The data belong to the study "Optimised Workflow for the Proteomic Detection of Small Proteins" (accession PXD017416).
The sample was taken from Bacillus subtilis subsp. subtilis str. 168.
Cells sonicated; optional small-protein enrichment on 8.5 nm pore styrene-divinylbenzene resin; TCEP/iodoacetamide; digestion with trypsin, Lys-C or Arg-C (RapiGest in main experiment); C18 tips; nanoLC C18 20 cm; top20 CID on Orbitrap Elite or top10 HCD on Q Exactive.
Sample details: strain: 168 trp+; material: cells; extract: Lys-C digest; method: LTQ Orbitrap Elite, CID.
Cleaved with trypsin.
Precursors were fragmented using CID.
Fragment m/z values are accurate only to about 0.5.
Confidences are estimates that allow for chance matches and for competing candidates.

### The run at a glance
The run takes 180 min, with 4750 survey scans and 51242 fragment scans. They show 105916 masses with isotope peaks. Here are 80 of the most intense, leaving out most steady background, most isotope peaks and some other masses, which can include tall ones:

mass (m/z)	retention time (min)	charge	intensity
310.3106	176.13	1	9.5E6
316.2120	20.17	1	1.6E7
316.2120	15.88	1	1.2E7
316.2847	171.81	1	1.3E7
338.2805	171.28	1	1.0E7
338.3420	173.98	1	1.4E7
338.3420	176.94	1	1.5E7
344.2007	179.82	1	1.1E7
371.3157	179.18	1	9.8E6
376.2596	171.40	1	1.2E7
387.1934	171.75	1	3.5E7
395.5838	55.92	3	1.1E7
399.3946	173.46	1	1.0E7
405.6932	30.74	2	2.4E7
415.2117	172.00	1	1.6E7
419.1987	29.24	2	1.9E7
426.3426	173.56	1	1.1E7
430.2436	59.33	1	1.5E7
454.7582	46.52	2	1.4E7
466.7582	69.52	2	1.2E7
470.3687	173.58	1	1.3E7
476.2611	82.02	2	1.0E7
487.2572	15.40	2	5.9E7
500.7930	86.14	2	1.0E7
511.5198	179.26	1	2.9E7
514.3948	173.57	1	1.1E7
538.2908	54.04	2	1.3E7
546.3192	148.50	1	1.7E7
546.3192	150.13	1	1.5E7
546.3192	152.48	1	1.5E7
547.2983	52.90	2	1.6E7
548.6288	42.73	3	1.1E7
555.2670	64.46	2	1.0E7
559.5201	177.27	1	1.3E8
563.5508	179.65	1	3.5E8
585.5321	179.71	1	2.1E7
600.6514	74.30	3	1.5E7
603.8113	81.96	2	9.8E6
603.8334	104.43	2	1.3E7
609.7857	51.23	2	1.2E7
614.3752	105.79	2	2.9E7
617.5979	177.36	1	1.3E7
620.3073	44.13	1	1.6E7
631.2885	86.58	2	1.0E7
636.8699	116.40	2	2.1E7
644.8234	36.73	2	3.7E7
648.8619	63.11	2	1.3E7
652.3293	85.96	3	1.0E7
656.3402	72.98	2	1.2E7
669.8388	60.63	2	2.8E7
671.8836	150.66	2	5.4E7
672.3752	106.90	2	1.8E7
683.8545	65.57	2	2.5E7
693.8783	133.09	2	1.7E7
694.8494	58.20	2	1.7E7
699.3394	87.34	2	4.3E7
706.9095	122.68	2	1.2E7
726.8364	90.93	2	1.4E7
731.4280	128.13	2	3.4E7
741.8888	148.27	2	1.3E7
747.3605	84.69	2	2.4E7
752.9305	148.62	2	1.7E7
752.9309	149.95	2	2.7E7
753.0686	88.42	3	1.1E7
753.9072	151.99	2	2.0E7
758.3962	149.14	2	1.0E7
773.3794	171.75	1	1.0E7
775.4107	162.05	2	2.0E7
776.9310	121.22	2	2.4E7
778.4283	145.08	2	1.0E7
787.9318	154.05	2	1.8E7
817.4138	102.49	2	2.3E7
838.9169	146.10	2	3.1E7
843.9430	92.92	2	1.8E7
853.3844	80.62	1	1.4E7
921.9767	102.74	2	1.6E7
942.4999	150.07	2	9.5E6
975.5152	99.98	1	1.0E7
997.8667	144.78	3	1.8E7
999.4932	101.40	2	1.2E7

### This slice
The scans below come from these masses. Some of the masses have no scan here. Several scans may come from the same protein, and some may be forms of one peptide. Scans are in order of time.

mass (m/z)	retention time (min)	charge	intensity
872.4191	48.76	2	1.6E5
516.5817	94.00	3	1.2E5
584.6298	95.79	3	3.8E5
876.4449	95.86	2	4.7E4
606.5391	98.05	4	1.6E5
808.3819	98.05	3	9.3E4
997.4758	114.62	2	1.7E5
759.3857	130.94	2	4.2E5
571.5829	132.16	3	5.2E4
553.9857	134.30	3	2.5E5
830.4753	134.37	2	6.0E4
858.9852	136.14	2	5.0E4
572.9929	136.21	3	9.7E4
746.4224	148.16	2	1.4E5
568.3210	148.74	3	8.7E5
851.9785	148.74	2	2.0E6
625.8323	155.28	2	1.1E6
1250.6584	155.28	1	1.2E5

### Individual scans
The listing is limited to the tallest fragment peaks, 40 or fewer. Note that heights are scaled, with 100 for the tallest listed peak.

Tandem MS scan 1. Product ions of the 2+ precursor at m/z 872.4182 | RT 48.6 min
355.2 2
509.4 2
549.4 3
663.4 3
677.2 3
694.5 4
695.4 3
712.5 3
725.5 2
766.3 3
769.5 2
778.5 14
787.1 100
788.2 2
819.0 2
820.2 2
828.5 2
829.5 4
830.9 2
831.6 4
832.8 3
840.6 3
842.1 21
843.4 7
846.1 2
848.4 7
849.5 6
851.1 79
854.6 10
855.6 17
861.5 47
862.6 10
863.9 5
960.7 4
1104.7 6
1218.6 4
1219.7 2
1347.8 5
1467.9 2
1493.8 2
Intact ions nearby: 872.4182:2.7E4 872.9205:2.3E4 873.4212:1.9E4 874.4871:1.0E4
Marked peaks: 549.4 y4, 663.4 y5, 861.5 y7, 960.7 y8, 1104.7 y10, 1218.6 y11, 1347.8 y12, 787.1 y14(2+), 843.4 y7-H2O, 509.4 b4-NH3, 766.3 b7-H2O, 1493.8 b13-NH3, 855.6 a8, 862.6 y7 M+1, 1219.7 y11 M+1
Proposed sequence: [Carbamyl]-KPQENGSVPTNWESK
Confidence in the match: 0.80
Alternative assignments: K[Carbamyl]PQENGSVPTNWESK, probability 0.10
The fragments leave the site open.
From: Trehalose-6-phosphate hydrolase (treA, P39795)

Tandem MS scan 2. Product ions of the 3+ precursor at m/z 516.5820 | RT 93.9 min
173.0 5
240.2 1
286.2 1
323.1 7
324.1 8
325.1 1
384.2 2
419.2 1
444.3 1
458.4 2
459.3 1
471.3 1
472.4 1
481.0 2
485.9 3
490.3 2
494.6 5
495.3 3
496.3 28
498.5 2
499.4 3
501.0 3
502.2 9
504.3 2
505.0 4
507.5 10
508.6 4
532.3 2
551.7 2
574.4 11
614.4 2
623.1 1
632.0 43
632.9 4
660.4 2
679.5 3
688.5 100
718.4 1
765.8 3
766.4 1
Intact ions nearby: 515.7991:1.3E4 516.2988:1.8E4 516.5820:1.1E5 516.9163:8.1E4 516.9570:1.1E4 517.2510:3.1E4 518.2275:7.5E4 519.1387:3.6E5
Marked peaks: 574.4 y9(2+), 632.0 y10(2+), 688.5 y11(2+), 173.0 b1, 532.3 b4, 507.5 b8(2+), 679.5 y11-H2O(2+)
Proposed sequence: [Carbamyl]-ELDMTFSFHHLK
Confidence in the match: 0.85
From: Trehalose-6-phosphate hydrolase (treA, P39795)

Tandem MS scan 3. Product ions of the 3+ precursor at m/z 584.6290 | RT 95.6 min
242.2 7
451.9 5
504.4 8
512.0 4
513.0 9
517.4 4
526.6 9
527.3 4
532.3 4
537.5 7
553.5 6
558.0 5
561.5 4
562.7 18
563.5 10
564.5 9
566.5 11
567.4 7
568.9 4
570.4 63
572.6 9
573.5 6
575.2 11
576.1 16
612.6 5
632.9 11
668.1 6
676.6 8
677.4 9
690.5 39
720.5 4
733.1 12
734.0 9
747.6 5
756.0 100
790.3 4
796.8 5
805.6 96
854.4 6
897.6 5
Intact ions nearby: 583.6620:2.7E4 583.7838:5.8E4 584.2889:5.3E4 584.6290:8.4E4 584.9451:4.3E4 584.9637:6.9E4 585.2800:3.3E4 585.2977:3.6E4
Marked peaks: 526.6 y9(2+), 632.9 y11(2+), 690.5 y12(2+), 756.0 y13(2+), 805.6 y14(2+), 242.2 b2, 576.1 y10(2+) or b10(2+)
Proposed sequence: [Carbamyl]-VVMDLVVNHTSTEHK
Confidence in the match: 0.35
From: Trehalose-6-phosphate hydrolase (treA, P39795), if the peptide is right

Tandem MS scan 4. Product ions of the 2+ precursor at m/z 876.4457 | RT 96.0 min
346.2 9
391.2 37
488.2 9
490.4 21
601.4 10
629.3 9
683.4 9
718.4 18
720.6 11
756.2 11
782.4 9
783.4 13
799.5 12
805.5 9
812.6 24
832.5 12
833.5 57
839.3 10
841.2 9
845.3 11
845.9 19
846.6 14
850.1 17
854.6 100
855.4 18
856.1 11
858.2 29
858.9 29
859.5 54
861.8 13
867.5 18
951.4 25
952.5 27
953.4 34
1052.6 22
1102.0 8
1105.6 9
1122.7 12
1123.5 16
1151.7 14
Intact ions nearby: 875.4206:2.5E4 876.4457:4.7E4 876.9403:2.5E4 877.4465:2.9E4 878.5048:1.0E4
Marked peaks: 839.3 y7, 953.4 y8, 1052.6 y9, 756.2 y13(2+), 805.5 y14(2+), 488.2 b4, 799.5 b7, 601.4 y5 or b5, 1151.7 y10 or b10, 867.5 precursor-H2O(2+)
Proposed sequence: [Carbamyl]-VVMDLVVNHTSTEHK
Confidence in the match: 0.35
From: Trehalose-6-phosphate hydrolase (treA, P39795), if the peptide is right

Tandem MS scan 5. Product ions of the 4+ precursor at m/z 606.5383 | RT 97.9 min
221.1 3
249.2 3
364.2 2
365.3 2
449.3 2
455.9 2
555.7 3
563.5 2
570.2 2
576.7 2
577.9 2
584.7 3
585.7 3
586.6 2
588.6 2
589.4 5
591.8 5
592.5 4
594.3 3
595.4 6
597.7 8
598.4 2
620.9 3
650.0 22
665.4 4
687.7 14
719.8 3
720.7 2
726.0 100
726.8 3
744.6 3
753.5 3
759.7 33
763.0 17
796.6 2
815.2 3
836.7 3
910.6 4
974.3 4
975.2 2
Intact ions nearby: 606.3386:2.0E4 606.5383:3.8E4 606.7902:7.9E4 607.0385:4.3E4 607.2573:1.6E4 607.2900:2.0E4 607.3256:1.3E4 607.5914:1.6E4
Marked peaks: 665.4 y5, 910.6 y7, 455.9 y7(2+), 650.0 y16(3+), 687.7 y17(3+), 726.0 y18(3+), 249.2 b2, 364.2 b3, 221.1 a2, 759.7 y19(3+) or b19(3+)
Proposed sequence: FTDISSYRDVESLNMYHAFK
Confidence in the match: 0.99
From: Trehalose-6-phosphate hydrolase (treA, P39795)

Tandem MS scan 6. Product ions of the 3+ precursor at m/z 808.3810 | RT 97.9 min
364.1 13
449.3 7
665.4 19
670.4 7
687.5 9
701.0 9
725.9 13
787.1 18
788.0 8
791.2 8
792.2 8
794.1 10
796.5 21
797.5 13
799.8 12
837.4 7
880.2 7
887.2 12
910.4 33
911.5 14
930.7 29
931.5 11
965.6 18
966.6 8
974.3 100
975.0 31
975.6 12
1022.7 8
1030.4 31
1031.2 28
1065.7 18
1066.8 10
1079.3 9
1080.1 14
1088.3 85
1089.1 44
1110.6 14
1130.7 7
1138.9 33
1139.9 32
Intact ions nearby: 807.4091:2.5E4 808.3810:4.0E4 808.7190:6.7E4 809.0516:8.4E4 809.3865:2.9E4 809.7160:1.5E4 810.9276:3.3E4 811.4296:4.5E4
The same neutral mass as scan 5, at another charge and at about the same time. Recurring here: scan 5's b3, y5, y7 and y18(3+).
Marked peaks: 665.4 y5, 910.4 y7, 1110.6 y9, 887.2 y14(2+), 930.7 y15(2+), 974.3 y16(2+), 1088.3 y18(2+), 725.9 y18(3+), 364.1 b3, 701.0 b12(2+), 880.2 b15(2+), 1065.7 b18(2+), 449.3 a4, 1030.4 y17(2+) or b17(2+), 1138.9 y19(2+) or b19(2+), 911.5 y7 M+1
Proposed sequence: FTDISSYRDVESLNMYHAFK
Confidence in the match: 0.99
From: Trehalose-6-phosphate hydrolase (treA, P39795)

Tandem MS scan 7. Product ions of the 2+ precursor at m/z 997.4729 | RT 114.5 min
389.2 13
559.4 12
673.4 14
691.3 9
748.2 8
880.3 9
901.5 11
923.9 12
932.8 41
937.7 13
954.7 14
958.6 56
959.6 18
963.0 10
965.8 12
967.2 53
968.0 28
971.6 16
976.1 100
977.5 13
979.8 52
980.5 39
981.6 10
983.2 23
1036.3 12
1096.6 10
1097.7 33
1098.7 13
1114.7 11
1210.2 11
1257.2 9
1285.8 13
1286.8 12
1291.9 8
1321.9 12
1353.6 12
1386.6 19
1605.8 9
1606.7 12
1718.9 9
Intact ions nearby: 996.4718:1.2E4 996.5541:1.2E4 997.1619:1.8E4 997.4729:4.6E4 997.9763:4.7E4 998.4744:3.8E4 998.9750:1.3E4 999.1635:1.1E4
Marked peaks: 389.2 y3, 559.4 y5, 673.4 y6, 901.5 y8, 958.6 y9, 1114.7 y11, 1285.8 y13, 1386.6 y14, 932.8 y18(2+), 880.3 b8, 1036.3 b10, 1605.8 b16, 1718.9 b17, 1096.6 y11-H2O, 1097.7 y11-NH3, 691.3 b6-H2O, 748.2 b7-H2O, 959.6 y9 M+1, 1098.7 y11-NH3 M+1, 1286.8 y13 M+1
Proposed sequence: [Carbamyl]-SFNDTTGNGVGDLNGIIEK
Confidence in the match: 0.85
From: Trehalose-6-phosphate hydrolase (treA, P39795)

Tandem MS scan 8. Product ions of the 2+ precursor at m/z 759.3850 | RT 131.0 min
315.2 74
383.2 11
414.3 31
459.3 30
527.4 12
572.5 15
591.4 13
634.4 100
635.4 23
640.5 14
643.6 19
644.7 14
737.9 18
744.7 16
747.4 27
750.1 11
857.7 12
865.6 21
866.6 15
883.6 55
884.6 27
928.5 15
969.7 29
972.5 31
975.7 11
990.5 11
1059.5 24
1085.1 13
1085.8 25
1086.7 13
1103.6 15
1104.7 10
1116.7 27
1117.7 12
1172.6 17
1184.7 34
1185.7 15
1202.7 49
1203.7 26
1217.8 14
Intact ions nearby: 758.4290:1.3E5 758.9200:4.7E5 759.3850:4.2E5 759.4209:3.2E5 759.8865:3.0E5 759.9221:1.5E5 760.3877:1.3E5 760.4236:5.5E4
Marked peaks: 459.3 y4, 572.5 y5, 643.6 y6, 857.7 y8, 972.5 y9, 1059.5 b10, 1172.6 b11, 928.5 b9-H2O
Proposed sequence: [Carbamyl]-GMADQDITAILQAK
Confidence in the match: 0.70
From: Trehalose-6-phosphate hydrolase (treA, P39795), if the peptide is right

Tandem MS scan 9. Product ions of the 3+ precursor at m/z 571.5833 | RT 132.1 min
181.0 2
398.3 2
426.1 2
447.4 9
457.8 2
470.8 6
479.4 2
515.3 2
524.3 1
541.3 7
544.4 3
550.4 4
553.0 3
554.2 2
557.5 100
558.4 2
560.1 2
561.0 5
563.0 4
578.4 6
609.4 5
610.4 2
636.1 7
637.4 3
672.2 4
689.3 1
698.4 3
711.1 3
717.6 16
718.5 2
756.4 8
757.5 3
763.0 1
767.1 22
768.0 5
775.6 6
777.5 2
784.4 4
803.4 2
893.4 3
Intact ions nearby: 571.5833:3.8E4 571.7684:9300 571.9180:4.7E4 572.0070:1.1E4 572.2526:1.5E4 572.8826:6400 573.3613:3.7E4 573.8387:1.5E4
Marked peaks: 609.4 y4, 756.4 y5, 893.4 y6, 447.4 y6(2+), 578.4 y8(2+), 636.1 y9(2+), 717.6 y10(2+), 767.1 y11(2+), 689.3 b5, 479.4 b7(2+), 553.0 b8(2+), 610.4 y4 M+1, 757.5 y5 M+1
Proposed sequence: [Carbamyl]-HVYDMMHFWFEK
Confidence in the match: 0.85
From: Trehalose-6-phosphate hydrolase (treA, P39795)

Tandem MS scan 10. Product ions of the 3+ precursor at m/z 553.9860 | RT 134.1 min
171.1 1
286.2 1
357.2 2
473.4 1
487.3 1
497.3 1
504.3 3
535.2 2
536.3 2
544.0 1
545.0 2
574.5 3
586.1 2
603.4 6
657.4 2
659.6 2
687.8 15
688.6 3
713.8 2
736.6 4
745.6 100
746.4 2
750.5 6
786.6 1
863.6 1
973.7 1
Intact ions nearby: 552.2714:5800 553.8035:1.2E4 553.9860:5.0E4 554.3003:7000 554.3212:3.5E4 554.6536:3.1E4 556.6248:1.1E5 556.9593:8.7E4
Marked peaks: 574.5 y5, 786.6 y7, 745.6 y13(2+), 973.7 b9, 736.6 y13-H2O(2+), 687.8 y12(2+) or y6
Proposed sequence: GIDGFRLDVINLISK
Confidence in the match: 0.99
From: Trehalose-6-phosphate hydrolase (treA, P39795)

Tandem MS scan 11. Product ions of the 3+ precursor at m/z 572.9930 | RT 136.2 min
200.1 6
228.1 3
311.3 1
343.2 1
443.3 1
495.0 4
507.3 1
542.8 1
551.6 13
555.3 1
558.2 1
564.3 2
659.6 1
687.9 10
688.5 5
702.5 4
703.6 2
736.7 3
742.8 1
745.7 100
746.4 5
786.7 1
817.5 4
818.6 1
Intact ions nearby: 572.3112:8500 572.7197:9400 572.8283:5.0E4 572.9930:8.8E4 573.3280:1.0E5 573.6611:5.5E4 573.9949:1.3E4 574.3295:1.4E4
Marked peaks: 786.7 y7, 745.7 y13(2+), 228.1 b2, 736.7 y13-H2O(2+), 687.9 y6 or y12(2+)
Proposed sequence: [Carbamidomethyl]-GIDGFRLDVINLISK
Confidence in the match: 0.70
From: Trehalose-6-phosphate hydrolase (treA, P39795), if the peptide is right

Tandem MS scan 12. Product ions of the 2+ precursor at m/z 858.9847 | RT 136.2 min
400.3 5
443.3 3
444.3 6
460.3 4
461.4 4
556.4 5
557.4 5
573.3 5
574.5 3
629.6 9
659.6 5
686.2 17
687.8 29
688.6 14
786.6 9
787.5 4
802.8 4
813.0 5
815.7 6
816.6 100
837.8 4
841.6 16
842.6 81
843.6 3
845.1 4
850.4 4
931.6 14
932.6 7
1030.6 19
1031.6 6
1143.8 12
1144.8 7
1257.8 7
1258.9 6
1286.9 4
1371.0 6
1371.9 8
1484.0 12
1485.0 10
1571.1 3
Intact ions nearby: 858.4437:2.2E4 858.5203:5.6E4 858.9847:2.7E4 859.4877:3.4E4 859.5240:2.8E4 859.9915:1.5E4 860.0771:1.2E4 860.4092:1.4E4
Against scan 10, the neutral mass is about 57.02 Da heavier. Recurring here: scan 10's y5 and y7. Moved by the same mass: scan 10's b9 to 1030.6.
Marked peaks: 574.5 y5, 786.6 y7, 659.6 y11(2+), 400.3 b4, 816.6 b7, 931.6 b8, 1030.6 b9, 1143.8 b10, 1257.8 b11, 629.6 b11(2+), 1371.0 b12, 686.2 b12(2+), 1484.0 b13, 1571.1 b14, 556.4 y5-H2O, 787.5 y7 M+1, 932.6 b8 M+1, 1031.6 b9 M+1, 1144.8 b10 M+1, 1258.9 b11 M+1, 1485.0 b13 M+1
Proposed sequence: [Carbamidomethyl]-GIDGFRLDVINLISK
Confidence in the match: 0.70
From: Trehalose-6-phosphate hydrolase (treA, P39795), if the peptide is right

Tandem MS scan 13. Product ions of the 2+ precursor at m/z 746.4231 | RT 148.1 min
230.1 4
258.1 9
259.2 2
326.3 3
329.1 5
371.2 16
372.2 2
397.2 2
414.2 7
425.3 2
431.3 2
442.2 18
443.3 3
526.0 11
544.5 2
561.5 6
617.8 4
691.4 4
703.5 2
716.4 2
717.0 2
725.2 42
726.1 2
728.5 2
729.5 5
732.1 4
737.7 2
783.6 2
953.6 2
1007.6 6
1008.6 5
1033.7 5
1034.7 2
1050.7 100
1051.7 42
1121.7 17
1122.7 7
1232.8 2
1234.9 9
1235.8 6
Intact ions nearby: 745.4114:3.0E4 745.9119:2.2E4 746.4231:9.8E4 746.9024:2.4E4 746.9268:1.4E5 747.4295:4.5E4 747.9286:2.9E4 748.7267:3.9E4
Marked peaks: 431.3 y3, 544.5 y4, 691.4 y5, 1050.7 y8, 526.0 y8(2+), 1121.7 y9, 561.5 y9(2+), 1234.9 y10, 617.8 y10(2+), 258.1 b2, 371.2 b3, 442.2 b4, 1232.8 b10, 230.1 a2, 372.2 b3 M+1, 443.3 b4 M+1, 1051.7 y8 M+1, 1122.7 y9 M+1, 1235.8 y10 M+1
Proposed sequence: WALAPFDFLK[Carbamyl]LK
Confidence in the match: 0.85
From: Trehalose-6-phosphate hydrolase (treA, P39795)

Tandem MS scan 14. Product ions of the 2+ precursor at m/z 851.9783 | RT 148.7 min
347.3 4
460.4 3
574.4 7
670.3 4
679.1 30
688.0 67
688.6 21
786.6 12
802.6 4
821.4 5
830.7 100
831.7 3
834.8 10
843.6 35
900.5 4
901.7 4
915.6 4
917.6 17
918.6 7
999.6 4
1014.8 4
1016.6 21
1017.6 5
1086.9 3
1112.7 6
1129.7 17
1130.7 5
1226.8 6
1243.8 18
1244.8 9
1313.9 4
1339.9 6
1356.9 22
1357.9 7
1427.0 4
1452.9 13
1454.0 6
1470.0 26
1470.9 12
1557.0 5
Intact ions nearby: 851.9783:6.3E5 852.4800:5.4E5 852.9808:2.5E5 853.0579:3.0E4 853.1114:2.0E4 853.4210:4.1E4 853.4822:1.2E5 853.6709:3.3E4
Relative to scan 10, the neutral mass is about 43.01 Da heavier. Recurring here: scan 10's y5 and y7. Shifted by that mass: that scan's b9 to 1016.6.
Marked peaks: 347.3 y3, 460.4 y4, 574.4 y5, 786.6 y7, 1014.8 y9, 688.0 y12(2+), 802.6 b7, 917.6 b8, 1016.6 b9, 1129.7 b10, 1243.8 b11, 1356.9 b12, 1470.0 b13, 1557.0 b14, 900.5 b8-NH3, 999.6 b9-NH3, 1112.7 b10-NH3, 1226.8 b11-NH3, 1339.9 b12-NH3, 1452.9 b13-NH3, 679.1 b12(2+) or y12-H2O(2+), 918.6 b8 M+1, 1017.6 b9 M+1, 1130.7 b10 M+1, 1244.8 b11 M+1, 1454.0 b13-NH3 M+1, 1470.9 b13 M+1
Proposed sequence: [Carbamyl]-GIDGFRLDVINLISK
Confidence in the match: 0.85
From: Trehalose-6-phosphate hydrolase (treA, P39795)

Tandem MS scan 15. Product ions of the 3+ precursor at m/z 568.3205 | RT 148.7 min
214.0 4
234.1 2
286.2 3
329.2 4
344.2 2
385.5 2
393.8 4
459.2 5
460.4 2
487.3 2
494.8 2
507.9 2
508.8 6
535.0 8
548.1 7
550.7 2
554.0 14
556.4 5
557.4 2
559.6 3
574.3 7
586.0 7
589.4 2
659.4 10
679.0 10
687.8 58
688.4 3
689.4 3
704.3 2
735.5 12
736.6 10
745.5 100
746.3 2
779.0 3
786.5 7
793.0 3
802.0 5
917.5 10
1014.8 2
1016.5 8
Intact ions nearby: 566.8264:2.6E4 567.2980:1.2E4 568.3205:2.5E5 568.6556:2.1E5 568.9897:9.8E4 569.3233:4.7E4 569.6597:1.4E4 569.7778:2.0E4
The same neutral mass as scan 14, in a different charge state and at about the same time. The peaks in common include that scan's b8, b9, y5, y7 and y12(2+).
Marked peaks: 234.1 y2, 574.3 y5, 344.2 y6(2+), 786.5 y7, 393.8 y7(2+), 507.9 y9(2+), 586.0 y10(2+), 659.4 y11(2+), 687.8 y12(2+), 745.5 y13(2+), 802.0 y14(2+), 214.0 b2, 329.2 b3, 689.4 b6, 917.5 b8, 1016.5 b9, 508.8 b9(2+), 735.5 b13(2+), 779.0 b14(2+), 793.0 y14-H2O(2+), 679.0 b12(2+) or y12-H2O(2+)
Proposed sequence: [Carbamyl]-GIDGFRLDVINLISK
Confidence in the match: 0.85
From: Trehalose-6-phosphate hydrolase (treA, P39795)

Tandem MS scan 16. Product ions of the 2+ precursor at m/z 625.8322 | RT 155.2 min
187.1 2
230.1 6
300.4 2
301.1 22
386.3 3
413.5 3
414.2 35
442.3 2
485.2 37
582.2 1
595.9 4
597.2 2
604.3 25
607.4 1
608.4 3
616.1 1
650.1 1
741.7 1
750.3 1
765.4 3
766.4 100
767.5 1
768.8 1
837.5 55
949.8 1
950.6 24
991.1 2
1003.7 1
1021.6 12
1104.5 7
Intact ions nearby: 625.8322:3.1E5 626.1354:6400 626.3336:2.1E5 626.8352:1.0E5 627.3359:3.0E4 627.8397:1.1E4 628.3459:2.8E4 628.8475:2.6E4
Marked peaks: 766.4 y6, 837.5 y7, 950.6 y8, 1021.6 y9, 230.1 b1, 301.1 b2, 414.2 b3, 485.2 b4, 582.2 b5, 1104.5 b9, 386.3 a3, 767.5 y6 M+1
Proposed sequence: [Carbamyl]-WALAPFDFLK
Confidence in the match: 0.90
From: Trehalose-6-phosphate hydrolase (treA, P39795)

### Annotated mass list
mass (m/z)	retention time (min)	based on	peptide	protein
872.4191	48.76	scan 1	[Carbamyl]-KPQENGSVPTNWESK (site uncertain)	treA
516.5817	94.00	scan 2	[Carbamyl]-ELDMTFSFHHLK	treA
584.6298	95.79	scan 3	[Carbamyl]-VVMDLVVNHTSTEHK (only a guess)	treA, if the peptide is right
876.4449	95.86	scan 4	[Carbamyl]-VVMDLVVNHTSTEHK (only a guess)	treA, if the peptide is right
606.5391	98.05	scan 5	FTDISSYRDVESLNMYHAFK	treA
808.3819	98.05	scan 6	FTDISSYRDVESLNMYHAFK	treA
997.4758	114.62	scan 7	[Carbamyl]-SFNDTTGNGVGDLNGIIEK	treA
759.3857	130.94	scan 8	[Carbamyl]-GMADQDITAILQAK (uncertain)	treA, if the peptide is right
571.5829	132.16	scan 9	[Carbamyl]-HVYDMMHFWFEK	treA
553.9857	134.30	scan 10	GIDGFRLDVINLISK	treA
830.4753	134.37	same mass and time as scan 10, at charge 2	GIDGFRLDVINLISK	treA
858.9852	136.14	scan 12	[Carbamidomethyl]-GIDGFRLDVINLISK (uncertain)	treA, if the peptide is right
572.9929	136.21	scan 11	[Carbamidomethyl]-GIDGFRLDVINLISK (uncertain)	treA, if the peptide is right
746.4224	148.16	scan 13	WALAPFDFLK[Carbamyl]LK	treA
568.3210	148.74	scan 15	[Carbamyl]-GIDGFRLDVINLISK	treA
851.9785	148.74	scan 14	[Carbamyl]-GIDGFRLDVINLISK	treA
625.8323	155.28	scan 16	[Carbamyl]-WALAPFDFLK	treA
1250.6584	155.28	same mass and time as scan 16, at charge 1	[Carbamyl]-WALAPFDFLK	treA

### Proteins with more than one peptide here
- Scans 1, 2, 5, 6, 7, 9, 10, 13, 14, 15 and 16: 8 peptides of Trehalose-6-phosphate hydrolase (treA, P39795). These scans cover residues 21-39, 133-147, 184-210, 273-284, 293-304 and 377-396 of its 561 residues. Scans 3, 4, 8, 11 and 12 may belong here too.